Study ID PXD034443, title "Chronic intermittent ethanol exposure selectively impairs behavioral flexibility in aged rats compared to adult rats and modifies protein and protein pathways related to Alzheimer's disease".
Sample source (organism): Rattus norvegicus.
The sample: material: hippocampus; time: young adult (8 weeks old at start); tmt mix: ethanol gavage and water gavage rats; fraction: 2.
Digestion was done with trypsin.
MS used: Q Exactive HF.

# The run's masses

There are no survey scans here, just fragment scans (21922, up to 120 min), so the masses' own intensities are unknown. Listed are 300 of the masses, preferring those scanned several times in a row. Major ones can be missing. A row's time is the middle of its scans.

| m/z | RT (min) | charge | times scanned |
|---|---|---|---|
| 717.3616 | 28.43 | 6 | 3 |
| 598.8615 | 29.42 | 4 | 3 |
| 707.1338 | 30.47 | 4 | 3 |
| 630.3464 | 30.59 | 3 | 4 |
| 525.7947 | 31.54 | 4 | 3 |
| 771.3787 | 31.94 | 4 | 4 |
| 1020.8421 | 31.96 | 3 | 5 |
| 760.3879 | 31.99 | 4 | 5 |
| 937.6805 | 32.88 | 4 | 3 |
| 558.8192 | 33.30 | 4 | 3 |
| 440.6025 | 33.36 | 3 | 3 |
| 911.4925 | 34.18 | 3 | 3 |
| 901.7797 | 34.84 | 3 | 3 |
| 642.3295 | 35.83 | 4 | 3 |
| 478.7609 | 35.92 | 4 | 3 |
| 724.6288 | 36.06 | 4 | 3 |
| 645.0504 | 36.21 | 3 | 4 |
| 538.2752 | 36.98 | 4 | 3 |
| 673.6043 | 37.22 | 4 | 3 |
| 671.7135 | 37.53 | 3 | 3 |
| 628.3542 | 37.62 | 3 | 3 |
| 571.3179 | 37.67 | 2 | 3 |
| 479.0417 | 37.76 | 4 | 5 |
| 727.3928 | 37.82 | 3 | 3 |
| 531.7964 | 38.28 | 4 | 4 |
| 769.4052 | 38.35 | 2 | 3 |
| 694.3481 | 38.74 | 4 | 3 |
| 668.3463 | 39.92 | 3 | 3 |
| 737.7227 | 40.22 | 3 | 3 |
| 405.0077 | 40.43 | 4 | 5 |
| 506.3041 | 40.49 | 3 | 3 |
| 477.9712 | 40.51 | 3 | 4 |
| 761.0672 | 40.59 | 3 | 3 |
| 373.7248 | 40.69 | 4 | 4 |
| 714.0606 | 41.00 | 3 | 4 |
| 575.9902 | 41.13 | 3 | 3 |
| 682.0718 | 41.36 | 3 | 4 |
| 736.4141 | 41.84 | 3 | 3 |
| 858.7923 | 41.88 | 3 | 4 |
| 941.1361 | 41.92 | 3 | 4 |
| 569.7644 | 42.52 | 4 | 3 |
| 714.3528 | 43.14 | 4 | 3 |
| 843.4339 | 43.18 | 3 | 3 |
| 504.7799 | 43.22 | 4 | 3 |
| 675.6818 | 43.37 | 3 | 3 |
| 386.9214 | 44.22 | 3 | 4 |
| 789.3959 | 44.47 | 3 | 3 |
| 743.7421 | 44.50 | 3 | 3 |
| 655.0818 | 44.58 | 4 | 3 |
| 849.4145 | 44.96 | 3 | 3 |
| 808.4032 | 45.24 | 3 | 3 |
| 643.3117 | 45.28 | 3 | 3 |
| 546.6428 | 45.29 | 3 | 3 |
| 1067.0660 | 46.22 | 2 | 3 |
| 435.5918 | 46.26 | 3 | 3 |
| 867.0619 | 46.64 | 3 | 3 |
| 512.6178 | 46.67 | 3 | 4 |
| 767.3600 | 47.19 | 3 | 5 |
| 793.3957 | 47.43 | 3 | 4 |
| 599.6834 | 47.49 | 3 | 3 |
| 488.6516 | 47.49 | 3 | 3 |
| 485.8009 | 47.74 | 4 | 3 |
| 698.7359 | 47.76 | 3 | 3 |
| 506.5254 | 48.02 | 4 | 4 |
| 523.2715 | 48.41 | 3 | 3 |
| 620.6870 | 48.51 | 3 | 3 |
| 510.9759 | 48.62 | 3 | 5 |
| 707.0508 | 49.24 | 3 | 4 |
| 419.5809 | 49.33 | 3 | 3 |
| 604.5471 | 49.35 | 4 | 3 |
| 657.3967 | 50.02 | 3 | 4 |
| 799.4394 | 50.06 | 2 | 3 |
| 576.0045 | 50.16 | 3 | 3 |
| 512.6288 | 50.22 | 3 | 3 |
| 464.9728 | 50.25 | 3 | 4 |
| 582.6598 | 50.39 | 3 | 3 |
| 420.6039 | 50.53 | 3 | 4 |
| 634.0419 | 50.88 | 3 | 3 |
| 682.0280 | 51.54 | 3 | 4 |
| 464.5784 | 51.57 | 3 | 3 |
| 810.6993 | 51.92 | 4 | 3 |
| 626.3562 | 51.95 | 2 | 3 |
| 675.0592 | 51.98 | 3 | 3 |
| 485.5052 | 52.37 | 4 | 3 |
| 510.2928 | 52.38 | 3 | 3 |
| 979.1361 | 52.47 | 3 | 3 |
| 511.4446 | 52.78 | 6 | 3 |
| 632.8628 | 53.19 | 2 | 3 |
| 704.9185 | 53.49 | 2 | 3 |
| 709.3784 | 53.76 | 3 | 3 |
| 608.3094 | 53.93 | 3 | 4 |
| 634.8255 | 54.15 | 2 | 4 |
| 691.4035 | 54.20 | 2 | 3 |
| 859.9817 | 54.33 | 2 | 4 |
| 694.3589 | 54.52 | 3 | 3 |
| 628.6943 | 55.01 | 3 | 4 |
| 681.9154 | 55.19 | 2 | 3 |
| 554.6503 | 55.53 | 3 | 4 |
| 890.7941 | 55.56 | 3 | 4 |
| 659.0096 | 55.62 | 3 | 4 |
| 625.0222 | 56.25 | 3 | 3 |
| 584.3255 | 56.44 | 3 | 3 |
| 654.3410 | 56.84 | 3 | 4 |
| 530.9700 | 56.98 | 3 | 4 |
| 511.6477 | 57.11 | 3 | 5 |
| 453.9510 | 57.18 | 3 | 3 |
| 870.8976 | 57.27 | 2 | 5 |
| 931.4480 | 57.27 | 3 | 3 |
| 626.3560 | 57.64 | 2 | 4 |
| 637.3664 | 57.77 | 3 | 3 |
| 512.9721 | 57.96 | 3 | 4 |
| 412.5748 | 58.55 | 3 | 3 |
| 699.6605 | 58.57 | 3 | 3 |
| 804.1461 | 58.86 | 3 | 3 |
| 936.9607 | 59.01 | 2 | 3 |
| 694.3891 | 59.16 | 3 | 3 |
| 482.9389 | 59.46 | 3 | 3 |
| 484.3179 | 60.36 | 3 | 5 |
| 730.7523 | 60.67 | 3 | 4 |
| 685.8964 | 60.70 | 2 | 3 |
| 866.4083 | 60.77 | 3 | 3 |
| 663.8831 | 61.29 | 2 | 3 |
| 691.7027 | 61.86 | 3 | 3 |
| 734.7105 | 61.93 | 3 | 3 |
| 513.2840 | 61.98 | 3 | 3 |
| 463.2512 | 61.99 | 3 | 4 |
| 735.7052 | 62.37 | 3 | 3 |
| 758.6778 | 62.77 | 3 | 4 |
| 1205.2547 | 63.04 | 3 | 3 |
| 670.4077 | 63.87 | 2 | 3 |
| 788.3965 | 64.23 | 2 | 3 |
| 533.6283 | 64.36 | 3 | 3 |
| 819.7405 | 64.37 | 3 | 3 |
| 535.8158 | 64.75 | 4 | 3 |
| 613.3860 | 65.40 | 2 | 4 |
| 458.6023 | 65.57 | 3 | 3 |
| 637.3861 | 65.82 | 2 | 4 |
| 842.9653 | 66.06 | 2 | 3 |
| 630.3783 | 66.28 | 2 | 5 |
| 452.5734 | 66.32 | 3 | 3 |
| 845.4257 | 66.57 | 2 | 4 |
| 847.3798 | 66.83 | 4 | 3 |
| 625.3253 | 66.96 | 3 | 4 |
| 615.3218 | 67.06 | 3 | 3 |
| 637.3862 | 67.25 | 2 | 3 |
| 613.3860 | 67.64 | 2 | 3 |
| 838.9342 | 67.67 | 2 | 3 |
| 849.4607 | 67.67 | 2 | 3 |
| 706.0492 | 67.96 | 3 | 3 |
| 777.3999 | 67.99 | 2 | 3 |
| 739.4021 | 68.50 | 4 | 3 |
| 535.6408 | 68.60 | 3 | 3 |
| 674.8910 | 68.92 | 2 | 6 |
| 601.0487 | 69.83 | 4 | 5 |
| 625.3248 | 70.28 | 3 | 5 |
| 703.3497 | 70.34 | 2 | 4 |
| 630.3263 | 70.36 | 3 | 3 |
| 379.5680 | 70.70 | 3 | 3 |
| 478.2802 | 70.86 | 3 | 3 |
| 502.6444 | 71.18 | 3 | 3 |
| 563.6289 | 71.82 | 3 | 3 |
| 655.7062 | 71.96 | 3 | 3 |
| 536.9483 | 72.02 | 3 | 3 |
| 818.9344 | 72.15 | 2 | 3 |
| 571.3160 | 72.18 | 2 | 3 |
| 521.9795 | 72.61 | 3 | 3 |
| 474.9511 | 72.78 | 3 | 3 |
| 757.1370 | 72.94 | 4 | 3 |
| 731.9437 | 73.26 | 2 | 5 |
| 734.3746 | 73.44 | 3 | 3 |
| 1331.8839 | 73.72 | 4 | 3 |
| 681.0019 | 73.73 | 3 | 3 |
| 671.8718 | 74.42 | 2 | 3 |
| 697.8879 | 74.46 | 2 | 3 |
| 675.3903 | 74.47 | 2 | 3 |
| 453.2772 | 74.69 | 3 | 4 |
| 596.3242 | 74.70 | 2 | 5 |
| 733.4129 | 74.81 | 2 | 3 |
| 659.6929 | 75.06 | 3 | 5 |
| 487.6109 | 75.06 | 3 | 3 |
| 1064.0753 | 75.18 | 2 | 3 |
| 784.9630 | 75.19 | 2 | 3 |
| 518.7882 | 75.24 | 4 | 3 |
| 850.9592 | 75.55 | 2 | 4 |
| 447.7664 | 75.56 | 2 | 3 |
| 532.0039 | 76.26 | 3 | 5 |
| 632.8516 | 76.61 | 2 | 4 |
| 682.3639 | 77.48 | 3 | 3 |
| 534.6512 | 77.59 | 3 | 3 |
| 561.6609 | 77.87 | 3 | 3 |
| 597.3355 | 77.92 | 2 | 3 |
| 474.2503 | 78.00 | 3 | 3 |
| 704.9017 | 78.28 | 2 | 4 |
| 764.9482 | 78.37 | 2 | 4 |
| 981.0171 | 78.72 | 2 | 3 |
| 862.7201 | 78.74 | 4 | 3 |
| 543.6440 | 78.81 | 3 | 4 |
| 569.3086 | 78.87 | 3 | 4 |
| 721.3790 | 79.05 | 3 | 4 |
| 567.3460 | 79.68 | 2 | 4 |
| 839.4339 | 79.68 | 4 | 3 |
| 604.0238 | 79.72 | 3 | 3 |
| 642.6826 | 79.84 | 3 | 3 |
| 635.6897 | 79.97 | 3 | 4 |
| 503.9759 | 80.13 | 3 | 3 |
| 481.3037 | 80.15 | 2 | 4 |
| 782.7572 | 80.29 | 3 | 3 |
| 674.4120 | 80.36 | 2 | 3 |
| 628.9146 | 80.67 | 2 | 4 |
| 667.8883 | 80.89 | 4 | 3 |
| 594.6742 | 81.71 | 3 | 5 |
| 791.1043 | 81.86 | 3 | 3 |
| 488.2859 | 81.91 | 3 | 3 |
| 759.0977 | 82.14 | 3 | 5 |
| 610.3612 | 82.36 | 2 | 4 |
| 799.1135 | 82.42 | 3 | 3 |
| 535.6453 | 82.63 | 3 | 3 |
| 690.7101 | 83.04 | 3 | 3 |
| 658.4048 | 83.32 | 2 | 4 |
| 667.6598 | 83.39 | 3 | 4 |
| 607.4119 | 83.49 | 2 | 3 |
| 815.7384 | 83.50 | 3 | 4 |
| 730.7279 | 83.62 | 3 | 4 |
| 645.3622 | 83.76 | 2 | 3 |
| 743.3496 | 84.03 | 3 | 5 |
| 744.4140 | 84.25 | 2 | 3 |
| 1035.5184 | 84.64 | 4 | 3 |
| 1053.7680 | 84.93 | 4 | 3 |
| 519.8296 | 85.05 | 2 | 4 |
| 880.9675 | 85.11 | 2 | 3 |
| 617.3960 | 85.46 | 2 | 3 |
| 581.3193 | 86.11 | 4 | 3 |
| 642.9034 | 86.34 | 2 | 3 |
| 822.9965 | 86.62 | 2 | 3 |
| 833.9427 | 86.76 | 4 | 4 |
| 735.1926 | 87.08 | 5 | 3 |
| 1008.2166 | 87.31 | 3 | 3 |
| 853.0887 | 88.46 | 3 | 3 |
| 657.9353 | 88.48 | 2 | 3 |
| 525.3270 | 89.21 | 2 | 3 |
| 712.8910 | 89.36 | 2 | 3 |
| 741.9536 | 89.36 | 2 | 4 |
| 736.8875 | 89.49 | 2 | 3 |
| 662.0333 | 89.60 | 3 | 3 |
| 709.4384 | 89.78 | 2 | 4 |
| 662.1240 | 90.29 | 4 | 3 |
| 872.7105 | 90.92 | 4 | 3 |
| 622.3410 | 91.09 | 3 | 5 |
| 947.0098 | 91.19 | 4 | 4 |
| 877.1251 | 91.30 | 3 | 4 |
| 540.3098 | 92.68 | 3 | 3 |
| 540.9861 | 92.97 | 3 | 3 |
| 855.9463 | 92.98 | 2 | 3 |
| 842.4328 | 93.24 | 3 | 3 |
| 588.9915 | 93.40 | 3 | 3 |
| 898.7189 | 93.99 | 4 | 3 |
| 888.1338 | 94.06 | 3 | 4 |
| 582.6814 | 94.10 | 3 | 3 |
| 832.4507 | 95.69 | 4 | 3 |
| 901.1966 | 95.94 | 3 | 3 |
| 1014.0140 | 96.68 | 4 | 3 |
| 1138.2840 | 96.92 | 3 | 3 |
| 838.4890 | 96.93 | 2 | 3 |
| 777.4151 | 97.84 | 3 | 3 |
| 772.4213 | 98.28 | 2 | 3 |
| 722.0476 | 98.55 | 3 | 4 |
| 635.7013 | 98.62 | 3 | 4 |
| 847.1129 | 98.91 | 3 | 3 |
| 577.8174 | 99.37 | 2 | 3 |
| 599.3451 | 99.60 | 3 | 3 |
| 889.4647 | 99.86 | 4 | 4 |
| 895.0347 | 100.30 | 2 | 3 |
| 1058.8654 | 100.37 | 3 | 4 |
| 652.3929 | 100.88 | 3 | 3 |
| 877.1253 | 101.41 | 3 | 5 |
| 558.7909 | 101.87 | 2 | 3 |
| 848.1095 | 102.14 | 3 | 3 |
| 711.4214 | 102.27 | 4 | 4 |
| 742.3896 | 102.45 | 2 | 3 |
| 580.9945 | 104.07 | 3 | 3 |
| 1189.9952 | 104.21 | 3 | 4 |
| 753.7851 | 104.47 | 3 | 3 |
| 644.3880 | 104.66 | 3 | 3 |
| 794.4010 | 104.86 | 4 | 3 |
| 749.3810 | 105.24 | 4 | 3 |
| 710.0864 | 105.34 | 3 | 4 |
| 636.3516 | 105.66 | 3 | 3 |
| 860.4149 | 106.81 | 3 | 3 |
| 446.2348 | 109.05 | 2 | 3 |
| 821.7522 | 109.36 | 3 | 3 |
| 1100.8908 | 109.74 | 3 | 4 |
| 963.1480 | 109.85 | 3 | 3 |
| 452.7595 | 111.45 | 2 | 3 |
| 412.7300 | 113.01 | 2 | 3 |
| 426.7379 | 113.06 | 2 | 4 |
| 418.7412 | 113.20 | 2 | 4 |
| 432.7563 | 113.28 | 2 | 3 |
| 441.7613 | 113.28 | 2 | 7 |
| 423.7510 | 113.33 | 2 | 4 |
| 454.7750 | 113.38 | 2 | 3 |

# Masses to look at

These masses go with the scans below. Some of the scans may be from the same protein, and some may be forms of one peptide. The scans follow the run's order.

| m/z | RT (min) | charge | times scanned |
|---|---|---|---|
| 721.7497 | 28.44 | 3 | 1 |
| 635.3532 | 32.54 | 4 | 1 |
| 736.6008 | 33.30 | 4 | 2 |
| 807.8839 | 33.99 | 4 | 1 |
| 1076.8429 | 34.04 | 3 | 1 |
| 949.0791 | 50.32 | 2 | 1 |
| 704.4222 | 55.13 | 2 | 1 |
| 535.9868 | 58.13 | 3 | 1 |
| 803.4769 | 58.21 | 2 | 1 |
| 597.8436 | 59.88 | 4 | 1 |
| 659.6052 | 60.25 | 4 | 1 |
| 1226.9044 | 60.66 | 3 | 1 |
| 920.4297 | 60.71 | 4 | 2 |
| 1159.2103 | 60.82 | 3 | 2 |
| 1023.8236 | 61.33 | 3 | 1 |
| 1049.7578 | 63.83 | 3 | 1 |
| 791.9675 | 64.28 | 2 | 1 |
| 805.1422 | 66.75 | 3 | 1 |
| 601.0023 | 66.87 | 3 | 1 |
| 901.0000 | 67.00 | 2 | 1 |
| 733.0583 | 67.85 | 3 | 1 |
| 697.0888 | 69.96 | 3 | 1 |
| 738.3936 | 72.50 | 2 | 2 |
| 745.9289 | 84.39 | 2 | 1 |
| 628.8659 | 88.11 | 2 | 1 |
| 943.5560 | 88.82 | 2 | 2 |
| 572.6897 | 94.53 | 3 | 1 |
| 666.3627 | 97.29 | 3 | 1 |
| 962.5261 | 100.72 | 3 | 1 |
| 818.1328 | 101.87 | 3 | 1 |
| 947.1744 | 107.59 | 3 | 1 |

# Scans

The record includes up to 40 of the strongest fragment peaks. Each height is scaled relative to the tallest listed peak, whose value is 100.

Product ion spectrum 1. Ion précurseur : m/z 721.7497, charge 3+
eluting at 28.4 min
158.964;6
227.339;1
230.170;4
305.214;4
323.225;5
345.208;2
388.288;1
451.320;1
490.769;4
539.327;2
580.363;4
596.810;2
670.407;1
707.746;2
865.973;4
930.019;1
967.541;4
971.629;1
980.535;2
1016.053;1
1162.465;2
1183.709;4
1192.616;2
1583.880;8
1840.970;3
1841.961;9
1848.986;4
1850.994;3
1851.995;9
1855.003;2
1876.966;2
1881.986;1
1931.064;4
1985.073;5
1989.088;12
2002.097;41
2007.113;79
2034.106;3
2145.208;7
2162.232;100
Sequence: (tmtpro)-PHK(tmtpro)PDREDEK(tmtpro)
Conf.: 90%
Other candidates: none close
Ions assigned:
m/z 305.214: whole tag
m/z 451.320: y1
m/z 490.769: y5 2+
m/z 539.327: b2
m/z 580.363: y2
m/z 596.810: y7 2+
m/z 670.407: b6 2+
m/z 971.629: b3
m/z 980.535: y5
m/z 1183.709: b5
m/z 1192.616: y7
m/z 1583.880: b8

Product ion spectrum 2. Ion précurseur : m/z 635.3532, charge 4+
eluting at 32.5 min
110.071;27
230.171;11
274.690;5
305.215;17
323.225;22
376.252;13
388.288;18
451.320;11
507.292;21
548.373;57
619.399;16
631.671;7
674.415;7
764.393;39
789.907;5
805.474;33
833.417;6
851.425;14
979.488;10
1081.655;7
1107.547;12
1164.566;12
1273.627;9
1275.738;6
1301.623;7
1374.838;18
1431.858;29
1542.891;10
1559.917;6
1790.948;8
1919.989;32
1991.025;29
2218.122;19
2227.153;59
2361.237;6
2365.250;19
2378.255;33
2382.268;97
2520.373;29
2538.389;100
Sequence: (tmtpro)-AMQESQQGHK(tmtpro)GEAPK(tmtpro)
Conf.: 99%
Other candidates: none close
Ions assigned:
m/z 110.071: Imm-H
m/z 274.690: y2 2+
m/z 305.215: whole tag
m/z 376.252: b1
m/z 451.320: y1
m/z 507.292: b2
m/z 548.373: y2
m/z 764.393: b4
m/z 805.474: y5
m/z 833.417: b5-H2O
m/z 851.425: b5
m/z 979.488: b6
m/z 1107.547: b7
m/z 1164.566: b8
m/z 1273.627: a9
m/z 1301.623: b9
m/z 1374.838: y7
m/z 1431.858: y8
m/z 1542.891: y9-NH3
m/z 1559.917: y9
m/z 1790.948: b11
m/z 1919.989: b12
m/z 1991.025: b13
m/z 2538.389: precursor

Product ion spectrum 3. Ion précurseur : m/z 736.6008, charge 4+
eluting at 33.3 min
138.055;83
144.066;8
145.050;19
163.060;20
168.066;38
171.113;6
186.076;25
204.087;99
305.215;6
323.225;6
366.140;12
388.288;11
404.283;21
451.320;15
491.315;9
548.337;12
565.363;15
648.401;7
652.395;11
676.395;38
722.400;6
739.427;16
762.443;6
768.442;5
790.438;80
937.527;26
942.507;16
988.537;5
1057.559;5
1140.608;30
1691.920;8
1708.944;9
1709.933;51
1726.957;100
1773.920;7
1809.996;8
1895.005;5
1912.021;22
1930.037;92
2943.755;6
Sequence: (tmtpro)-VSGQNPTSSN(HexNAc2Hex5)K(tmtpro)
Conf.: 90%
Other candidates: none close
Ions assigned:
m/z 138.055: HexNAc fragment
m/z 144.066: HexNAc fragment
m/z 168.066: HexNAc-2H2O
m/z 186.076: HexNAc-H2O
m/z 204.087: HexNAc
m/z 305.215: whole tag
m/z 366.140: HexHexNAc
m/z 404.283: b1
m/z 451.320: y1
m/z 491.315: b2
m/z 548.337: b3
m/z 565.363: y2
m/z 648.401: a4
m/z 652.395: y3
m/z 676.395: b4
m/z 722.400: y4-NH3
m/z 739.427: y4
m/z 762.443: a5
m/z 790.438: b5
m/z 937.527: y6
m/z 988.537: b7
m/z 1057.559: b8-H2O
m/z 1726.957: Y0
m/z 1930.037: Y1

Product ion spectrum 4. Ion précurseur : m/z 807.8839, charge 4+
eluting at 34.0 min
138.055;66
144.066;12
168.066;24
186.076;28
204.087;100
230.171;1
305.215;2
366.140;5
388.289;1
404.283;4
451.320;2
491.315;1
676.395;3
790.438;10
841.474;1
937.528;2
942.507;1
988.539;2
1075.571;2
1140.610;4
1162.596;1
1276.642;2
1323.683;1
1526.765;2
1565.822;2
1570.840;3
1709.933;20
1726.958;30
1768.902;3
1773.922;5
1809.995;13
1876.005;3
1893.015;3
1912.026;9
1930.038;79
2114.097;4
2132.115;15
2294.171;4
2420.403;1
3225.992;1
Sequence: (tmtpro)-VSGQNPTSSN(HexNAc5Hex3)K(tmtpro)
Conf.: 90%
Other candidates: none close
Ions assigned:
m/z 138.055: HexNAc fragment
m/z 144.066: HexNAc fragment
m/z 168.066: HexNAc-2H2O
m/z 186.076: HexNAc-H2O
m/z 204.087: HexNAc
m/z 305.215: whole tag
m/z 366.140: HexHexNAc
m/z 404.283: b1
m/z 451.320: y1
m/z 491.315: b2
m/z 676.395: b4
m/z 790.438: b5
m/z 937.528: y6
m/z 988.539: b7
m/z 1075.571: b8
m/z 1162.596: b9
m/z 1276.642: b10
m/z 1323.683: y10
m/z 1726.958: Y0
m/z 1930.038: Y1

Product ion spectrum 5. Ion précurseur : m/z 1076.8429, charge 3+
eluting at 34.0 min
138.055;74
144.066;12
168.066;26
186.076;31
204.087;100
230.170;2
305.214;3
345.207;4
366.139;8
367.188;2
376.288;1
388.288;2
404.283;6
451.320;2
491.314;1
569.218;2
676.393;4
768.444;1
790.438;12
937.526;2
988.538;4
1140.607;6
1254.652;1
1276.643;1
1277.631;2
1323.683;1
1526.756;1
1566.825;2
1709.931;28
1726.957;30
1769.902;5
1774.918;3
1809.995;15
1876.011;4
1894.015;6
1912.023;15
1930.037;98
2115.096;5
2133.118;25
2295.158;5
Sequence: (tmtpro)-VSGQNPTSSN(HexNAc5Hex3)K(tmtpro)
Conf.: 90%
Other candidates: none close
Ions assigned:
m/z 138.055: HexNAc fragment
m/z 144.066: HexNAc fragment
m/z 168.066: HexNAc-2H2O
m/z 186.076: HexNAc-H2O
m/z 204.087: HexNAc
m/z 305.214: whole tag
m/z 366.139: HexHexNAc
m/z 376.288: a1
m/z 404.283: b1
m/z 451.320: y1
m/z 491.314: b2
m/z 676.393: b4
m/z 790.438: b5
m/z 937.526: y6
m/z 988.538: b7
m/z 1276.643: b10
m/z 1323.683: y10
m/z 1726.957: Y0
m/z 1930.037: Y1
m/z 2133.118: Y2
m/z 2295.158: Y3

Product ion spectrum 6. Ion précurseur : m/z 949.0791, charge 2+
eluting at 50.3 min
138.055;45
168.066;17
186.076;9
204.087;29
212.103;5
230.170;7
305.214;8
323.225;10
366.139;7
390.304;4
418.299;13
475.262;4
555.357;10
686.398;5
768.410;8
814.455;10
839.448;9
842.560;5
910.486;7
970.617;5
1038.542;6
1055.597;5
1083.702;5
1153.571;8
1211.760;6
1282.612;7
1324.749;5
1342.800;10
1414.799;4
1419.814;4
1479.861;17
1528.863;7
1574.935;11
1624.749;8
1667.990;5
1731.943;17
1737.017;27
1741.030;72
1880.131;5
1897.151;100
Sequence: no peptide assigned

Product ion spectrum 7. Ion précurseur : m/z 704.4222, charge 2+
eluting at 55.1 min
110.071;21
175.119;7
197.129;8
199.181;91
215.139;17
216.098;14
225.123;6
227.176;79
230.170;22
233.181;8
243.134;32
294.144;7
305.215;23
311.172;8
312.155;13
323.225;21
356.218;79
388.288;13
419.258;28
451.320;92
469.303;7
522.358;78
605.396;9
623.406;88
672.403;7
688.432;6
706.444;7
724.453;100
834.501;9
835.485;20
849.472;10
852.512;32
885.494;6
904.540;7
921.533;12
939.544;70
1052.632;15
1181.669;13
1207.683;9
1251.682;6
Sequence: IIELSQTTAK(tmtpro)
Conf.: 99%
Other candidates: none close
Ions assigned:
m/z 199.181: a2
m/z 215.139: internal-IE-CO
m/z 216.098: internal-SQ
m/z 225.123: internal-IE-H2O
m/z 227.176: b2
m/z 243.134: internal-IE
m/z 305.215: whole tag
m/z 356.218: b3
m/z 451.320: y1
m/z 469.303: b4
m/z 522.358: y2
m/z 605.396: y3-H2O
m/z 623.406: y3
m/z 706.444: y4-H2O
m/z 724.453: y4
m/z 834.501: y5-H2O
m/z 835.485: y5-NH3
m/z 852.512: y5
m/z 921.533: y6-H2O
m/z 939.544: y6
m/z 1052.632: y7
m/z 1181.669: y8

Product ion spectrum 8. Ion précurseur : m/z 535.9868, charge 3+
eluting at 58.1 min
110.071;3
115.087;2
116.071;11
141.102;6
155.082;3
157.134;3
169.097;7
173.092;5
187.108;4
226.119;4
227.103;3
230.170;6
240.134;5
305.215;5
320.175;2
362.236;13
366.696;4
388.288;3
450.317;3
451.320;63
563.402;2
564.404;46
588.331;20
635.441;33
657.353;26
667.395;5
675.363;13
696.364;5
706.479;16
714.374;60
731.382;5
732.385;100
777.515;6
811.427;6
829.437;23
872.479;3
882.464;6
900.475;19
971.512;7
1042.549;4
Sequence: (tmtpro)-GPESGPAAALK(tmtpro)
Conf.: 99%
Other candidates: none close
Ions assigned:
m/z 141.102: internal-PA-CO
m/z 155.082: internal-GP
m/z 169.097: internal-PA
m/z 226.119: internal-GPA
m/z 227.103: internal-PE
m/z 240.134: internal-PAA
m/z 305.215: whole tag
m/z 362.236: b1
m/z 451.320: y1
m/z 564.404: y2
m/z 588.331: b3
m/z 635.441: y3
m/z 657.353: b4-H2O
m/z 675.363: b4
m/z 706.479: y4
m/z 714.374: b5-H2O
m/z 732.385: b5
m/z 777.515: y5
m/z 811.427: b6-H2O
m/z 829.437: b6
m/z 872.479: a7
m/z 882.464: b7-H2O
m/z 900.475: b7
m/z 971.512: b8
m/z 1042.549: b9

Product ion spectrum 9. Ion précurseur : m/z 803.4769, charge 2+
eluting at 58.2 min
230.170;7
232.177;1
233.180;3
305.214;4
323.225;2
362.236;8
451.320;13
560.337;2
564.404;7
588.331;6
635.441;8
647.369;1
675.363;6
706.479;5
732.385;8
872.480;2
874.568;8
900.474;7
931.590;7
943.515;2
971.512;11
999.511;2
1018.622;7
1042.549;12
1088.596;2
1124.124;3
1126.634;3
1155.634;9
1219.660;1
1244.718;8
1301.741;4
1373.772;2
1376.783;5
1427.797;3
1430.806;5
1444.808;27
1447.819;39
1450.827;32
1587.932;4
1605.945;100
Same neutral mass as scan 8, at another charge and at about the same time. The peaks in common include scan 8's b5, b7, b8, b9, y1, y2, y3 and y4.
Sequence: (tmtpro)-GPESGPAAALK(tmtpro)
Conf.: 99%
Other candidates: none close
Ions assigned:
m/z 305.214: whole tag
m/z 362.236: b1
m/z 451.320: y1
m/z 560.337: a3
m/z 564.404: y2
m/z 588.331: b3
m/z 635.441: y3
m/z 647.369: a4
m/z 675.363: b4
m/z 706.479: y4
m/z 732.385: b5
m/z 872.480: a7
m/z 874.568: y6
m/z 900.474: b7
m/z 931.590: y7
m/z 943.515: a8
m/z 971.512: b8
m/z 1018.622: y8
m/z 1042.549: b9
m/z 1155.634: b10
m/z 1244.718: y10
m/z 1605.945: precursor

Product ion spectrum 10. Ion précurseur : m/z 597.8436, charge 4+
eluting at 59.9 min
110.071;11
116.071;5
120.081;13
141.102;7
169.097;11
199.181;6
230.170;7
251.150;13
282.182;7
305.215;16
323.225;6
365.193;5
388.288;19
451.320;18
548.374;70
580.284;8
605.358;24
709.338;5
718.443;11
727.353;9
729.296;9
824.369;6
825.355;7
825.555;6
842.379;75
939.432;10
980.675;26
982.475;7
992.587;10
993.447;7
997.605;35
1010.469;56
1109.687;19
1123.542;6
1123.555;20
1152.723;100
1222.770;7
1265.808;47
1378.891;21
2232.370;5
Sequence: IHNNTFDPALIGDK(tmtpro)PK(tmtpro)
Conf.: 99%
Other candidates: none close
Ions assigned:
m/z 110.071: Imm-H
m/z 120.081: Imm-F
m/z 141.102: internal-PA-CO
m/z 169.097: internal-PA
m/z 251.150: b2
m/z 282.182: internal-PAL
m/z 305.215: whole tag
m/z 365.193: b3
m/z 451.320: y1
m/z 548.374: y2
m/z 580.284: b5
m/z 605.358: internal-GDK(tmtpro)
m/z 709.338: b6-H2O
m/z 718.443: internal-IGDK(tmtpro)
m/z 727.353: b6
m/z 824.369: b7-H2O
m/z 825.355: b7-NH3
m/z 842.379: b7
m/z 939.432: b8
m/z 980.675: y3
m/z 982.475: a9
m/z 993.447: b9-NH3
m/z 1010.469: b9
m/z 1123.555: b10
m/z 1152.723: y5
m/z 1265.808: y6
m/z 1378.891: y7

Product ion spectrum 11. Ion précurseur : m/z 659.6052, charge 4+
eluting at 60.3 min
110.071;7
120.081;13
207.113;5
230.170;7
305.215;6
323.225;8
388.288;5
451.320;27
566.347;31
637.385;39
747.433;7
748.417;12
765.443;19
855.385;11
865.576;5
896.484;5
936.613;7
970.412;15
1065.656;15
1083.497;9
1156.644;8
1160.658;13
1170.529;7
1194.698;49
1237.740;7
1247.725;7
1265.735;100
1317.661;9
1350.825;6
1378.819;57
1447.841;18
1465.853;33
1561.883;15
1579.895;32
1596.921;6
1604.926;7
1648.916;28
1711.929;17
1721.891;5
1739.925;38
Sequence: (tmtpro)-K(tmtpro)QAEEALSNC(cam)MQADK(tmtpro)
Conf.: 99%
Other candidates: none close
Ions assigned:
m/z 305.215: whole tag
m/z 451.320: y1
m/z 566.347: y2
m/z 637.385: y3
m/z 747.433: y4-H2O
m/z 748.417: y4-NH3
m/z 765.443: y4
m/z 865.576: b2
m/z 896.484: y5
m/z 936.613: b3
m/z 1065.656: b4
m/z 1194.698: b5
m/z 1237.740: a6
m/z 1247.725: b6-H2O
m/z 1265.735: b6
m/z 1350.825: a7
m/z 1378.819: b7
m/z 1447.841: b8-H2O
m/z 1465.853: b8
m/z 1561.883: b9-H2O
m/z 1579.895: b9
m/z 1711.929: a10
m/z 1739.925: b10

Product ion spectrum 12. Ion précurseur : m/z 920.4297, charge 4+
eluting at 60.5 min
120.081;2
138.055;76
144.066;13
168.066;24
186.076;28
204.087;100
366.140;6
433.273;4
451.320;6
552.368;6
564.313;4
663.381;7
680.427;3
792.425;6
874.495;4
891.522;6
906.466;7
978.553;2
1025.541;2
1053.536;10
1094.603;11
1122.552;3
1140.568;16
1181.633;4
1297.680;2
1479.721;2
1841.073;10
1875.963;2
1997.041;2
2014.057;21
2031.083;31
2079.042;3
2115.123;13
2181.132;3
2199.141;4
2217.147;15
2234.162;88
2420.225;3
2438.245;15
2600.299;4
Sequence: (tmtpro)-QMVENFSPNQTK(tmtpro), carrying an N-glycan of composition HexNAc5Hex3Fuc1 (+1647.613 Da) at an undetermined site
Conf.: 90%
Other candidates: none close
Ions assigned:
m/z 120.081: Imm-F
m/z 138.055: HexNAc fragment
m/z 144.066: HexNAc fragment
m/z 168.066: HexNAc-2H2O
m/z 186.076: HexNAc-H2O
m/z 204.087: HexNAc
m/z 366.140: HexHexNAc
m/z 433.273: b1
m/z 451.320: y1
m/z 552.368: y2
m/z 564.313: b2
m/z 663.381: b3
m/z 680.427: y3
m/z 792.425: b4
m/z 874.495: y5-NH3
m/z 891.522: y5
m/z 906.466: b5
m/z 978.553: y6
m/z 1025.541: a6
m/z 1053.536: b6
m/z 1122.552: b7-H2O
m/z 1140.568: b7
m/z 1479.721: b10
m/z 2031.083: Y0
m/z 2234.162: Y1

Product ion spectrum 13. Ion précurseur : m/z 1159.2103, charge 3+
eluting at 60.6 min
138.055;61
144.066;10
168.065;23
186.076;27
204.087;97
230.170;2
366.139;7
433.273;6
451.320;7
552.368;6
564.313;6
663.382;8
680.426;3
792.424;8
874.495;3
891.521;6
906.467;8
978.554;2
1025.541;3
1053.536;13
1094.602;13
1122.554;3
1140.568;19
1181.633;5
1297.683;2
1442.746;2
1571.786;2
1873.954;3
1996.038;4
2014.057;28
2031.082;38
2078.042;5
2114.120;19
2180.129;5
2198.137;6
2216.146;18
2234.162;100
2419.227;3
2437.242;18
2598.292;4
Sequence: (tmtpro)-QMVENFSPNQTK(tmtpro), glycosylated (about 1445 Da of glycan, composition uncertain)
Conf.: 90%
Other candidates: none close
Ions assigned:
m/z 138.055: HexNAc fragment
m/z 144.066: HexNAc fragment
m/z 168.065: HexNAc-2H2O
m/z 186.076: HexNAc-H2O
m/z 204.087: HexNAc
m/z 366.139: HexHexNAc
m/z 433.273: b1
m/z 451.320: y1
m/z 552.368: y2
m/z 564.313: b2
m/z 663.382: b3
m/z 680.426: y3
m/z 792.424: b4
m/z 874.495: y5-NH3
m/z 891.521: y5
m/z 906.467: b5
m/z 978.554: y6
m/z 1025.541: a6
m/z 1053.536: b6
m/z 1122.554: b7-H2O
m/z 1140.568: b7
m/z 2031.082: Y0
m/z 2234.162: Y1
m/z 2437.242: Y2

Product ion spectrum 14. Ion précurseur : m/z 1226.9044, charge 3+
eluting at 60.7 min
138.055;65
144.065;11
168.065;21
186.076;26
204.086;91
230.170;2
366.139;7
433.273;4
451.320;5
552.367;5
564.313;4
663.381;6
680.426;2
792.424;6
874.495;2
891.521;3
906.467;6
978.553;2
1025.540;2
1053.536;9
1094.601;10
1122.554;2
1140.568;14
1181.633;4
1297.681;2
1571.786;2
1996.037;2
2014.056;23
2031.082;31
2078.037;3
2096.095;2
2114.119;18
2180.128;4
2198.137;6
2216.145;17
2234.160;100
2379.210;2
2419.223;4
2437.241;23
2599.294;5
Sequence: (tmtpro)-QMVENFSPNQTK(tmtpro), glycosylated (about 1648 Da of glycan, composition uncertain)
Conf.: 90%
Other candidates: none close
Ions assigned:
m/z 138.055: HexNAc fragment
m/z 144.065: HexNAc fragment
m/z 168.065: HexNAc-2H2O
m/z 186.076: HexNAc-H2O
m/z 204.086: HexNAc
m/z 366.139: HexHexNAc
m/z 433.273: b1
m/z 451.320: y1
m/z 552.367: y2
m/z 564.313: b2
m/z 663.381: b3
m/z 680.426: y3
m/z 792.424: b4
m/z 874.495: y5-NH3
m/z 891.521: y5
m/z 906.467: b5
m/z 978.553: y6
m/z 1025.540: a6
m/z 1053.536: b6
m/z 1122.554: b7-H2O
m/z 1140.568: b7
m/z 2031.082: Y0
m/z 2234.160: Y1
m/z 2437.241: Y2
m/z 2599.294: Y3

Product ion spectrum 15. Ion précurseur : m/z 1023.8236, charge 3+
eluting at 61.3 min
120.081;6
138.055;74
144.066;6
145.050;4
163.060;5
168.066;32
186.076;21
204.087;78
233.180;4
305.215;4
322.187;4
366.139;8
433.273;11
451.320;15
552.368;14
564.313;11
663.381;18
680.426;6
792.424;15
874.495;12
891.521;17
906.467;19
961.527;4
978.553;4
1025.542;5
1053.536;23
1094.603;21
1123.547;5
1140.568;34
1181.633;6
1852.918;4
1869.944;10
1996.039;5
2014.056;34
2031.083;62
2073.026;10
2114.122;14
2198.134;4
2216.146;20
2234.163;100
Sequence: (tmtpro)-QMVENFSPNQTK(tmtpro) with an N-glycan of about 1038 Da, composition not settled
Conf.: 90%
Other candidates: none close
Ions assigned:
m/z 120.081: Imm-F
m/z 138.055: HexNAc fragment
m/z 144.066: HexNAc fragment
m/z 168.066: HexNAc-2H2O
m/z 186.076: HexNAc-H2O
m/z 204.087: HexNAc
m/z 305.215: whole tag
m/z 366.139: HexHexNAc
m/z 433.273: b1
m/z 451.320: y1
m/z 552.368: y2
m/z 564.313: b2
m/z 663.381: b3
m/z 680.426: y3
m/z 792.424: b4
m/z 874.495: y5-NH3
m/z 891.521: y5
m/z 906.467: b5
m/z 961.527: y6-NH3
m/z 978.553: y6
m/z 1025.542: a6
m/z 1053.536: b6
m/z 1123.547: b7-NH3
m/z 1140.568: b7
m/z 2031.083: Y0
m/z 2234.163: Y1

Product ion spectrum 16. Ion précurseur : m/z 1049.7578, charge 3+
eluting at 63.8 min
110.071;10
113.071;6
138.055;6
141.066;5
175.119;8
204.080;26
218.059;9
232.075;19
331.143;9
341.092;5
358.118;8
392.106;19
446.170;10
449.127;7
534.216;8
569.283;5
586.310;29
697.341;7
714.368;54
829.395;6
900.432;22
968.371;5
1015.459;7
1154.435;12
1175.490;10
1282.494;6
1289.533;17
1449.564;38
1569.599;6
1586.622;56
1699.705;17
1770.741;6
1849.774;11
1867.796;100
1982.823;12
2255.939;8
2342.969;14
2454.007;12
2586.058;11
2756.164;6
Sequence: C(cam)AC(cam)GLDQSC(cam)IDPALHC(cam)NC(cam)DADQPQWR
Conf.: 99%
Other candidates: none close
Ions assigned:
m/z 110.071: Imm-H
m/z 175.119: y1
m/z 204.080: a2
m/z 218.059: internal-C(cam)G
m/z 232.075: b2
m/z 331.143: internal-C(cam)GL
m/z 392.106: b3
m/z 446.170: internal-C(cam)GLD
m/z 449.127: b4
m/z 569.283: y4-NH3
m/z 586.310: y4
m/z 697.341: y5-NH3
m/z 714.368: y5
m/z 829.395: y6
m/z 900.432: y7
m/z 1015.459: y8
m/z 1175.490: y9
m/z 1289.533: y10
m/z 1449.564: y11
m/z 1569.599: y12-NH3
m/z 1586.622: y12
m/z 1699.705: y13
m/z 1770.741: y14
m/z 1849.774: y15-H2O
m/z 1867.796: y15
m/z 1982.823: y16
m/z 2255.939: y18
m/z 2342.969: y19
m/z 2454.007: y20-NH3
m/z 2586.058: y21
m/z 2756.164: y23

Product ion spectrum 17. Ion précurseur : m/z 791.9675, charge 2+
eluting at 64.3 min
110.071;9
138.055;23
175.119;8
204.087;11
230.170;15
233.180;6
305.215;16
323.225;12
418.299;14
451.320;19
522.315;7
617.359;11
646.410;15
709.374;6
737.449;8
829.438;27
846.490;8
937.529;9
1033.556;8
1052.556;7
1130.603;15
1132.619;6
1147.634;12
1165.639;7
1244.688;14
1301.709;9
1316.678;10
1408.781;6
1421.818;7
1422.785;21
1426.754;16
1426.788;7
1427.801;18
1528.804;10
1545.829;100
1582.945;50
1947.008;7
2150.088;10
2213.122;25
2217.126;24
Sequence: (tmtpro)-LIDAETNAK(tmtpro)
Conf.: 99%
Other candidates: none close
Ions assigned:
m/z 305.215: whole tag
m/z 418.299: b1
m/z 451.320: y1
m/z 646.410: b3
m/z 737.449: y4
m/z 846.490: b5
m/z 937.529: y6
m/z 1052.556: y7
m/z 1132.619: b8
m/z 1147.634: y8-H2O
m/z 1165.639: y8

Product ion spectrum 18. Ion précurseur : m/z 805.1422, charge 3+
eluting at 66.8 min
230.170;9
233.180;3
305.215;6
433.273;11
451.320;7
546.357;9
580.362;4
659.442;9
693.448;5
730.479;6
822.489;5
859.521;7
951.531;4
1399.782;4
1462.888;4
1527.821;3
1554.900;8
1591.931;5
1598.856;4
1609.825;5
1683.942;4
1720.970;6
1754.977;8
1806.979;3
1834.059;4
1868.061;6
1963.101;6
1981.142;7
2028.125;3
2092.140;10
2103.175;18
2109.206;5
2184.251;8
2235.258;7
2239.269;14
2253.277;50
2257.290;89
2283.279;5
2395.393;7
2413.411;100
Sequence: (tmtpro)-QLLAEGNK(tmtpro)EELEK(tmtpro)
Conf.: 99%
Other candidates: none close
Ions assigned:
m/z 305.215: whole tag
m/z 433.273: b1
m/z 451.320: y1
m/z 546.357: b2
m/z 580.362: y2
m/z 659.442: b3
m/z 693.448: y3
m/z 730.479: b4
m/z 822.489: y4
m/z 859.521: b5
m/z 951.531: y5
m/z 1462.888: b8
m/z 1554.900: y8
m/z 1591.931: b9
m/z 1683.942: y9
m/z 1720.970: b10
m/z 1754.977: y10
m/z 1834.059: b11
m/z 1868.061: y11
m/z 1963.101: b12
m/z 1981.142: y12
m/z 2413.411: precursor

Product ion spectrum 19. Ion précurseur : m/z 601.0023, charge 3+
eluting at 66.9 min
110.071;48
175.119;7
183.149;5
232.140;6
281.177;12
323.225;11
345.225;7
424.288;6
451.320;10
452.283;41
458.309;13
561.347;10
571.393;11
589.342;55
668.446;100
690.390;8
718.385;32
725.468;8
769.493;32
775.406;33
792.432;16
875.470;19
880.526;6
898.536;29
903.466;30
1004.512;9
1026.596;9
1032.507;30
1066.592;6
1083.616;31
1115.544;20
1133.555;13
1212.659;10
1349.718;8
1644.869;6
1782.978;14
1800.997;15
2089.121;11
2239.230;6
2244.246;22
Sequence: (tmtpro)-FHEGQETPLLLGR
Conf.: 99%
Other candidates: none close
Ions assigned:
m/z 110.071: Imm-H
m/z 175.119: y1
m/z 232.140: y2
m/z 345.225: y3
m/z 424.288: a1
m/z 452.283: b1
m/z 458.309: y4
m/z 561.347: a2
m/z 571.393: y5
m/z 589.342: b2
m/z 668.446: y6
m/z 690.390: a3
m/z 718.385: b3
m/z 769.493: y7
m/z 775.406: b4
m/z 875.470: a5
m/z 880.526: y8-H2O
m/z 898.536: y8
m/z 903.466: b5
m/z 1004.512: a6
m/z 1026.596: y9
m/z 1032.507: b6
m/z 1066.592: y10-NH3
m/z 1083.616: y10
m/z 1115.544: b7-H2O
m/z 1133.555: b7
m/z 1212.659: y11
m/z 1349.718: y12
m/z 1800.997: precursor

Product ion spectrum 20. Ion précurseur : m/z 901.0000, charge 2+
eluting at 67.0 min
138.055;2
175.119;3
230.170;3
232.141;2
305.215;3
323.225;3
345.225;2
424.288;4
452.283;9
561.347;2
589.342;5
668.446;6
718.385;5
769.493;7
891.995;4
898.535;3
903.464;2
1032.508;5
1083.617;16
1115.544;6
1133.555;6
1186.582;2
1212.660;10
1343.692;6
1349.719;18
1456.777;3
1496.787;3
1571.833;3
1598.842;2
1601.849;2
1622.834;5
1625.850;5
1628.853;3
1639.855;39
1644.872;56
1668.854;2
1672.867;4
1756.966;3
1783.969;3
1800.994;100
Same neutral mass as scan 19, at another charge and at about the same time. Recurring here: scan 19's y2, y3, y6, y7, y8, y10, y11 and y12.
Sequence: (tmtpro)-FHEGQETPLLLGR
Conf.: 99%
Other candidates: none close
Ions assigned:
m/z 175.119: y1
m/z 232.141: y2
m/z 305.215: whole tag
m/z 345.225: y3
m/z 424.288: a1
m/z 452.283: b1
m/z 561.347: a2
m/z 589.342: b2
m/z 668.446: y6
m/z 718.385: b3
m/z 769.493: y7
m/z 891.995: precursor-H2O 2+
m/z 898.535: y8
m/z 903.464: b5
m/z 1032.508: b6
m/z 1083.617: y10
m/z 1115.544: b7-H2O
m/z 1133.555: b7
m/z 1212.660: y11
m/z 1343.692: b9
m/z 1349.719: y12
m/z 1456.777: b10
m/z 1800.994: precursor

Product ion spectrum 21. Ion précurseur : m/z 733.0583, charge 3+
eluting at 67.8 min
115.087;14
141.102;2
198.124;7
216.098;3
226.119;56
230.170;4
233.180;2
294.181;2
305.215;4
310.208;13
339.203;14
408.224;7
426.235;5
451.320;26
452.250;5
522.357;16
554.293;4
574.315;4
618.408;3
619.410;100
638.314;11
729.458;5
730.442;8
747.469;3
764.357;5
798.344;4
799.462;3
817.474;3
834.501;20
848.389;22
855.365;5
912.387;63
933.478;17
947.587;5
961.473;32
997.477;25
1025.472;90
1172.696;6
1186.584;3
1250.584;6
Sequence: (tmtpro)-M(ox)ADC(cam)GGLPQISQPAK(tmtpro)
Conf.: 99%
Other candidates: none close
Ions assigned:
m/z 198.124: internal-PQ-CO
m/z 216.098: internal-SQ
m/z 226.119: internal-PQ
m/z 305.215: whole tag
m/z 310.208: y3 2+
m/z 339.203: internal-LPQ
m/z 426.235: internal-PQIS
m/z 451.320: y1
m/z 452.250: b1
m/z 522.357: y2
m/z 554.293: internal-PQISQ
m/z 574.315: b3-CH4SO
m/z 619.410: y3
m/z 638.314: b3
m/z 729.458: y4-H2O
m/z 730.442: y4-NH3
m/z 747.469: y4
m/z 798.344: b4
m/z 817.474: y5-NH3
m/z 834.501: y5
m/z 848.389: b6-CH4SO
m/z 855.365: b5
m/z 912.387: b6
m/z 947.587: y6
m/z 961.473: b7-CH4SO
m/z 997.477: a7
m/z 1025.472: b7
m/z 1172.696: y8
m/z 1186.584: b9-CH4SO
m/z 1250.584: b9

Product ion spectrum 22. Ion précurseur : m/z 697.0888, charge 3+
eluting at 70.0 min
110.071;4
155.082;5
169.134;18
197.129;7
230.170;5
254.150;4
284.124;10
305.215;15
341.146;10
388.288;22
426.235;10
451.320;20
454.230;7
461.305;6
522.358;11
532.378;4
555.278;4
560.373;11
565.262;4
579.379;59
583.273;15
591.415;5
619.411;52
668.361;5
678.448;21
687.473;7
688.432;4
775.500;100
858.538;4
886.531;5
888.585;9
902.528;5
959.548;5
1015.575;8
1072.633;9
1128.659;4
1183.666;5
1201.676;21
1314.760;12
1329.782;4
Sequence: SVK(tmtpro)PGEGLELPVGAK(tmtpro)
Conf.: 99%
Other candidates: none close
Ions assigned:
m/z 155.082: internal-PG
m/z 169.134: internal-PV-CO
m/z 197.129: internal-PV
m/z 254.150: internal-PVG
m/z 284.124: internal-PGE
m/z 305.215: whole tag
m/z 341.146: internal-PGEG
m/z 451.320: y1
m/z 454.230: internal-PGEGL
m/z 522.358: y2
m/z 532.378: internal-VK(tmtpro)
m/z 579.379: y3
m/z 583.273: internal-PGEGLE
m/z 591.415: a3
m/z 619.411: b3
m/z 678.448: y4
m/z 775.500: y5
m/z 888.585: y6
m/z 902.528: b6
m/z 959.548: b7
m/z 1072.633: b8
m/z 1183.666: b9-H2O
m/z 1201.676: b9
m/z 1314.760: b10

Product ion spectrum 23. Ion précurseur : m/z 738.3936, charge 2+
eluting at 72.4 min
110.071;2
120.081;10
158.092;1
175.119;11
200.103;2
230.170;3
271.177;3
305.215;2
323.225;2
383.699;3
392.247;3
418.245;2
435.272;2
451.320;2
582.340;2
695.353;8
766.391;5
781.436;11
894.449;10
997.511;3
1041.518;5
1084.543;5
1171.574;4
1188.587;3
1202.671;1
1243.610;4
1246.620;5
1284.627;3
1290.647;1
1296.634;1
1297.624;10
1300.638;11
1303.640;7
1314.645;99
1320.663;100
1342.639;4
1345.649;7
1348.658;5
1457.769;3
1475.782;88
Sequence: (tmtpro)-SSSEAQFFLR
Conf.: 99%
Other candidates: none close
Ions assigned:
m/z 120.081: Imm-F
m/z 158.092: y1-NH3
m/z 175.119: y1
m/z 271.177: y2-NH3
m/z 305.215: whole tag
m/z 392.247: b1
m/z 418.245: y3-NH3
m/z 435.272: y3
m/z 582.340: y4
m/z 695.353: b4
m/z 766.391: b5
m/z 781.436: y6
m/z 894.449: b6
m/z 997.511: y8
m/z 1041.518: b7
m/z 1084.543: y9
m/z 1188.587: b8
m/z 1475.782: precursor

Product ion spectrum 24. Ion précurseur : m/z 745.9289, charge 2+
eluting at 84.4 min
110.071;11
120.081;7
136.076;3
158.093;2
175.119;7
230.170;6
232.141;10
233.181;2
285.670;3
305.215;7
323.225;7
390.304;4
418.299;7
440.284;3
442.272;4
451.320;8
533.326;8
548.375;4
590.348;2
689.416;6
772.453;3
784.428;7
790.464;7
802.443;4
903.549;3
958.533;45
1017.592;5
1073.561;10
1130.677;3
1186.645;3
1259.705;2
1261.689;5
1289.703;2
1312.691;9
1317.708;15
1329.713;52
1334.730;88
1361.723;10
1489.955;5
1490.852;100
Sequence: (tmtpro)-LN(deam)GVTLNLEGR
Conf.: 99%
Other candidates: none close
Ions assigned:
m/z 158.093: y1-NH3
m/z 175.119: y1
m/z 232.141: y2
m/z 305.215: whole tag
m/z 390.304: a1
m/z 418.299: b1
m/z 533.326: b2
m/z 590.348: b3
m/z 689.416: b4
m/z 772.453: b5-H2O
m/z 784.428: y7-H2O
m/z 790.464: b5
m/z 802.443: y7
m/z 903.549: b6
m/z 958.533: y9
m/z 1017.592: b7
m/z 1073.561: y10
m/z 1130.677: b8
m/z 1490.852: precursor

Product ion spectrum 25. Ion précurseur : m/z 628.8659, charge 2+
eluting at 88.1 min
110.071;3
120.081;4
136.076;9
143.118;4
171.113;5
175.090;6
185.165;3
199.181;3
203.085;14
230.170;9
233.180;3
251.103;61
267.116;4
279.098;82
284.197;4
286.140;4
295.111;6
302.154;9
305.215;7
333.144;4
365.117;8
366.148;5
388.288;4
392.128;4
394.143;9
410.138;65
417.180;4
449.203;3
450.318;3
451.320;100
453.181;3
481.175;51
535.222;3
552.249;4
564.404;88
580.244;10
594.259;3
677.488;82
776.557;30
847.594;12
Sequence: DYMAVLIK(tmtpro)
Conf.: 99%
Other candidates: none close
Ions assigned:
m/z 136.076: Imm-Y
m/z 143.118: internal-AV-CO
m/z 171.113: internal-AV
m/z 175.090: internal-MA-CO
m/z 203.085: internal-MA
m/z 251.103: a2
m/z 267.116: internal-YM-CO
m/z 279.098: b2
m/z 284.197: internal-AVL
m/z 295.111: internal-YM
m/z 302.154: internal-MAV
m/z 305.215: whole tag
m/z 366.148: internal-YMA
m/z 392.128: b3-H2O
m/z 410.138: b3
m/z 451.320: y1
m/z 453.181: a4
m/z 481.175: b4
m/z 552.249: a5
m/z 564.404: y2
m/z 580.244: b5
m/z 677.488: y3
m/z 776.557: y4
m/z 847.594: y5

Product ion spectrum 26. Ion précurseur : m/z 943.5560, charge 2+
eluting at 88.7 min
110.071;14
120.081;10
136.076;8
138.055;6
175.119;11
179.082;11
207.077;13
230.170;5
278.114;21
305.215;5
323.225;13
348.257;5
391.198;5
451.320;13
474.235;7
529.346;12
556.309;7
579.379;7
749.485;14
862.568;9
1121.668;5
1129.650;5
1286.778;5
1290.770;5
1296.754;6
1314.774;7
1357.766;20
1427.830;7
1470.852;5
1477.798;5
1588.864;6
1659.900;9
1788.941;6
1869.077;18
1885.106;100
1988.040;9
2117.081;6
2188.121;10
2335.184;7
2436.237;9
Sequence: (tmtpro)-ERPETVLIDLIQR
Conf.: 90%
Other candidates: none close
Ions assigned:
m/z 175.119: y1
m/z 305.215: whole tag
m/z 529.346: y4
m/z 1129.650: b7
m/z 1296.754: y11
m/z 1357.766: b9
m/z 1470.852: b10

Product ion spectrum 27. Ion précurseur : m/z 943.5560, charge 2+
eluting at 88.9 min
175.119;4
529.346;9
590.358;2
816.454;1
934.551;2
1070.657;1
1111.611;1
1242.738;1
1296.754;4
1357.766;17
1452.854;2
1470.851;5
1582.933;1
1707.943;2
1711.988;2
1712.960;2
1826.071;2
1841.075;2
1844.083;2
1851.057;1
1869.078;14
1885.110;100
Same precursor as scan 26 and at about the same time. Shared peaks include scan 26's b9, b10, y1, y4 and y11.
Sequence: (tmtpro)-ERPETVLIDLIQR
Conf.: 99%
Other candidates: none close
Ions assigned:
m/z 175.119: y1
m/z 529.346: y4
m/z 590.358: b2
m/z 816.454: b4
m/z 934.551: precursor-H2O 2+
m/z 1070.657: y9
m/z 1242.738: b8
m/z 1296.754: y11
m/z 1357.766: b9
m/z 1452.854: y12
m/z 1470.851: b10
m/z 1711.988: b12

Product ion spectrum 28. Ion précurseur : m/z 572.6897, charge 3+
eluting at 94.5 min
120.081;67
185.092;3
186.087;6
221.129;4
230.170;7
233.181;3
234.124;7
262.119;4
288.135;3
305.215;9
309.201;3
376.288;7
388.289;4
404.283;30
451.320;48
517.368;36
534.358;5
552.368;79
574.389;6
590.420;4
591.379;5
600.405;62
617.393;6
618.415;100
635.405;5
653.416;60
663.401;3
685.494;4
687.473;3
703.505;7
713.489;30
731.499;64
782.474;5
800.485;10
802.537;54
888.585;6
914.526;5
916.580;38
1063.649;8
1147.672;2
Sequence: (tmtpro)-VLTLANFTTK(tmtpro)
Conf.: 99%
Other candidates: none close
Ions assigned:
m/z 120.081: Imm-F
m/z 186.087: internal-AN
m/z 234.124: internal-NF-CO
m/z 262.119: internal-NF
m/z 305.215: whole tag
m/z 376.288: a1
m/z 404.283: b1
m/z 451.320: y1
m/z 517.368: b2
m/z 534.358: y2-H2O
m/z 552.368: y2
m/z 590.420: a3
m/z 600.405: b3-H2O
m/z 618.415: b3
m/z 635.405: y3-H2O
m/z 653.416: y3
m/z 703.505: a4
m/z 713.489: b4-H2O
m/z 731.499: b4
m/z 782.474: y4-H2O
m/z 800.485: y4
m/z 802.537: b5
m/z 888.585: a6
m/z 914.526: y5
m/z 916.580: b6
m/z 1063.649: b7
m/z 1147.672: b8-NH3

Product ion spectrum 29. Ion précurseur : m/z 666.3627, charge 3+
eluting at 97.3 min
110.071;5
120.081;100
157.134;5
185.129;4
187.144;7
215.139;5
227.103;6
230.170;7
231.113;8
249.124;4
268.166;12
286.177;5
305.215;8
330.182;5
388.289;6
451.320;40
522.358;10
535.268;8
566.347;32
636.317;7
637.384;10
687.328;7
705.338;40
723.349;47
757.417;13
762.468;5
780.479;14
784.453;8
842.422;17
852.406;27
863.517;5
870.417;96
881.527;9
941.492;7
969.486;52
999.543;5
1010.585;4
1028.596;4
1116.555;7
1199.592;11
Sequence: (tmtpro)-DDTSFVFTLTDK(tmtpro)
Conf.: 99%
Other candidates: none close
Ions assigned:
m/z 120.081: Imm-F
m/z 187.144: internal-TL-CO
m/z 215.139: internal-TL
m/z 231.113: internal-FT-H2O
m/z 249.124: internal-FT
m/z 305.215: whole tag
m/z 451.320: y1
m/z 535.268: b2
m/z 566.347: y2
m/z 636.317: b3
m/z 705.338: b4-H2O
m/z 723.349: b4
m/z 762.468: y4-H2O
m/z 780.479: y4
m/z 842.422: a5
m/z 852.406: b5-H2O
m/z 863.517: y5-H2O
m/z 870.417: b5
m/z 881.527: y5
m/z 941.492: a6
m/z 969.486: b6
m/z 1010.585: y6-H2O
m/z 1028.596: y6
m/z 1116.555: b7
m/z 1199.592: b8-H2O

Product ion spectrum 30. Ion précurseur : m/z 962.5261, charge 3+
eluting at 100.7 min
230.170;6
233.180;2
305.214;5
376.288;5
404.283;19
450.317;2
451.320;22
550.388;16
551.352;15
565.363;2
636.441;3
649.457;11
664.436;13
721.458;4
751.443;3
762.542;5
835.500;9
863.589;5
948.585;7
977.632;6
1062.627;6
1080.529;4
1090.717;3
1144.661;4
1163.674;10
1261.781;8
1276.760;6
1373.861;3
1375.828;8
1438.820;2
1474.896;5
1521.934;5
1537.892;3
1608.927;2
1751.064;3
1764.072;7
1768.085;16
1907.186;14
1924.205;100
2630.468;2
Sequence: (tmtpro)-S(ph)LK(tmtpro)EENFVASVELWNK(tmtpro)
Conf.: 65%
Other candidates: (tmtpro)-SLK(tmtpro)EENFVAS(ph)VELWNK(tmtpro) (prob. 25%); (tmtpro)-VFLQHVSRT(ph)FHNLEGSVVK(tmtpro) (prob. 5%)
Ions assigned for the first candidate:
m/z 305.214: whole tag
m/z 451.320: y1
m/z 565.363: y2
m/z 751.443: y3
m/z 1438.820: b7-H3PO4
m/z 1537.892: b8-H3PO4
m/z 1608.927: b9-H3PO4

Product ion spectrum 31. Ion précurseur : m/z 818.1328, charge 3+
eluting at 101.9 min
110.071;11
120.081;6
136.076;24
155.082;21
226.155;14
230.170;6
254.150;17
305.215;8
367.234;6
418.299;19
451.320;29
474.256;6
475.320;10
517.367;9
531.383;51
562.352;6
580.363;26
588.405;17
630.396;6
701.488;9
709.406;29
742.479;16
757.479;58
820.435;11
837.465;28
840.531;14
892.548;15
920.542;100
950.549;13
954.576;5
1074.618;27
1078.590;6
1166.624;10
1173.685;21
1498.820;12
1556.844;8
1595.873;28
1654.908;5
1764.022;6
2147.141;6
Sequence: (tmtpro)-LLPEYPGVLSEIQEEK(tmtpro)
Conf.: 99%
Other candidates: none close
Ions assigned:
m/z 136.076: Imm-Y
m/z 155.082: internal-PG
m/z 254.150: internal-PGV
m/z 305.215: whole tag
m/z 367.234: internal-PGVL
m/z 418.299: b1
m/z 451.320: y1
m/z 531.383: b2
m/z 562.352: y2-H2O
m/z 580.363: y2
m/z 709.406: y3
m/z 757.479: b4
m/z 820.435: y4-NH3
m/z 837.465: y4
m/z 892.548: a5
m/z 920.542: b5
m/z 950.549: y5
m/z 1074.618: b7
m/z 1166.624: y7
m/z 1173.685: b8

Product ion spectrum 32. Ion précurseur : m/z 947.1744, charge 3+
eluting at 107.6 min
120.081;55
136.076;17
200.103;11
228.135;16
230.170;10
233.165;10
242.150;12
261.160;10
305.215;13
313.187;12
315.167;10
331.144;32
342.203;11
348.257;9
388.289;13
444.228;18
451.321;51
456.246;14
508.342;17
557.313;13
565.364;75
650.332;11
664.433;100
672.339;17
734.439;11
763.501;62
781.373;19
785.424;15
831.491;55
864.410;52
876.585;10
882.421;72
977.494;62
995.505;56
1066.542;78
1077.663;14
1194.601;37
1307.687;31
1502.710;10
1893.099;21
Sequence: MAQLLDLSVDESEAFLSNLVVNK(tmtpro)
Conf.: 99%
Other candidates: none close
Ions assigned:
m/z 120.081: Imm-F
m/z 200.103: internal-AQ
m/z 228.135: internal-NL
m/z 233.165: internal-FL-CO
m/z 242.150: internal-QL
m/z 261.160: internal-FL
m/z 305.215: whole tag
m/z 313.187: internal-AQL
m/z 315.167: internal-LSN
m/z 331.144: b3
m/z 342.203: internal-LLD
m/z 444.228: b4
m/z 451.321: y1
m/z 557.313: b5
m/z 565.364: y2
m/z 664.433: y3
m/z 672.339: b6
m/z 763.501: y4
m/z 785.424: b7
m/z 876.585: y5
m/z 1077.663: y7
m/z 1502.710: b14

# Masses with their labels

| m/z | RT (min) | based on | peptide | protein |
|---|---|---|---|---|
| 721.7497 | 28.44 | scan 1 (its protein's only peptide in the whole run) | (tmtpro)-PHK(tmtpro)PDREDEK(tmtpro) | Ppm1e (rests on one peptide) |
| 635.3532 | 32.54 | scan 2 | (tmtpro)-AMQESQQGHK(tmtpro)GEAPK(tmtpro) | Shank2 |
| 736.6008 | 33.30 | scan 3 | (tmtpro)-VSGQNPTSSN(HexNAc2Hex5)K(tmtpro) | Thy1 |
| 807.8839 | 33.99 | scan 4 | (tmtpro)-VSGQNPTSSN(HexNAc5Hex3)K(tmtpro) | Thy1 |
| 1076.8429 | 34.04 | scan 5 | (tmtpro)-VSGQNPTSSN(HexNAc5Hex3)K(tmtpro) | Thy1 |
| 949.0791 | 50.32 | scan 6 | unknown | - |
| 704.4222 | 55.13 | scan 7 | IIELSQTTAK(tmtpro) | Ncam2 |
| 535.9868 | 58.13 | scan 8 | (tmtpro)-GPESGPAAALK(tmtpro) | Shank2 |
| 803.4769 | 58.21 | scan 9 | (tmtpro)-GPESGPAAALK(tmtpro) | Shank2 |
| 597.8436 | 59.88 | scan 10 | IHNNTFDPALIGDK(tmtpro)PK(tmtpro) | Madd |
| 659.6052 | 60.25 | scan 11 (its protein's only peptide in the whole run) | (tmtpro)-K(tmtpro)QAEEALSNC(cam)MQADK(tmtpro) | Jakmip1 (rests on one peptide) |
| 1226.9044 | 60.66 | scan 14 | (tmtpro)-QMVENFSPNQTK(tmtpro) plus an N-glycan near 1648 Da; its composition is open | Nfasc |
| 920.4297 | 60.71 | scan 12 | (tmtpro)-QMVENFSPNQTK(tmtpro) + an N-glycan of composition HexNAc5Hex3Fuc1 (+1647.613 Da) (site open) | Nfasc |
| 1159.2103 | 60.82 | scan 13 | (tmtpro)-QMVENFSPNQTK(tmtpro) with an N-glycan of about 1445 Da, composition not settled | Nfasc |
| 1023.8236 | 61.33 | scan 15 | (tmtpro)-QMVENFSPNQTK(tmtpro) with an N-glycan of about 1038 Da, composition not settled | Nfasc |
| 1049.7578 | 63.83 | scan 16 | C(cam)AC(cam)GLDQSC(cam)IDPALHC(cam)NC(cam)DADQPQWR | Cntnap1 |
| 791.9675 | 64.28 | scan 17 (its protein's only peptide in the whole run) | (tmtpro)-LIDAETNAK(tmtpro) | Tkfc (rests on one peptide) |
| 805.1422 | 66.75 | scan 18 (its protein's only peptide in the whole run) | (tmtpro)-QLLAEGNK(tmtpro)EELEK(tmtpro) | Pgm2 (rests on one peptide) |
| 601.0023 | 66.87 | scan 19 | (tmtpro)-FHEGQETPLLLGR | Madd |
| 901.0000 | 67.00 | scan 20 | (tmtpro)-FHEGQETPLLLGR | Madd |
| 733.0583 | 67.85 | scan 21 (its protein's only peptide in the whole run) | (tmtpro)-M(ox)ADC(cam)GGLPQISQPAK(tmtpro) | Ndrg1 (rests on one peptide) |
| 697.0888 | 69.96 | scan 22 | SVK(tmtpro)PGEGLELPVGAK(tmtpro) | Shank2 |
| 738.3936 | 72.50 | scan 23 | (tmtpro)-SSSEAQFFLR | Cntnap1 |
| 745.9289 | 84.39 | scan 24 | (tmtpro)-LN(deam)GVTLNLEGR | Cntnap1 |
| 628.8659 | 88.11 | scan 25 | DYMAVLIK(tmtpro) | Cntnap1 |
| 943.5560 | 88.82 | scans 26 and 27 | (tmtpro)-ERPETVLIDLIQR | Taok1 |
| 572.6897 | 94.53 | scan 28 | (tmtpro)-VLTLANFTTK(tmtpro) | Thy1 |
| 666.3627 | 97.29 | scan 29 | (tmtpro)-DDTSFVFTLTDK(tmtpro) | Madd |
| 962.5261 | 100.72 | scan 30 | (tmtpro)-S(ph)LK(tmtpro)EENFVASVELWNK(tmtpro) (modification uncertain) | a variant or close relative of Madd |
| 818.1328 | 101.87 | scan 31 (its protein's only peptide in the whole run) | (tmtpro)-LLPEYPGVLSEIQEEK(tmtpro) | Dhfr (rests on one peptide) |
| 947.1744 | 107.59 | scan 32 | MAQLLDLSVDESEAFLSNLVVNK(tmtpro) | Psmd12 |

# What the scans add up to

- Scans 2, 8, 9 and 22: 3 peptides of SH3 and multiple ankyrin repeat domains protein 2 (Shank2, Q9QX74). These scans cover residues 806-816, 851-865 and 1264-1278 of its 1474 residues.
- Scans 3, 4, 5 and 28: 2 peptides of Thy-1 membrane glycoprotein (Thy1, P01830). These scans cover residues 88-97 and 108-118 of its 161 residues.
- Scans 10, 19, 20, 29 and 30: 4 peptides of MAP kinase-activating death domain protein (Madd, O08873) or of its close relatives.
- Scans 16, 23, 24 and 25: 4 peptides of Contactin-associated protein 1 (Cntnap1, P97846). These scans cover residues 716-741, 766-775, 937-947 and 1107-1114 of its 1381 residues.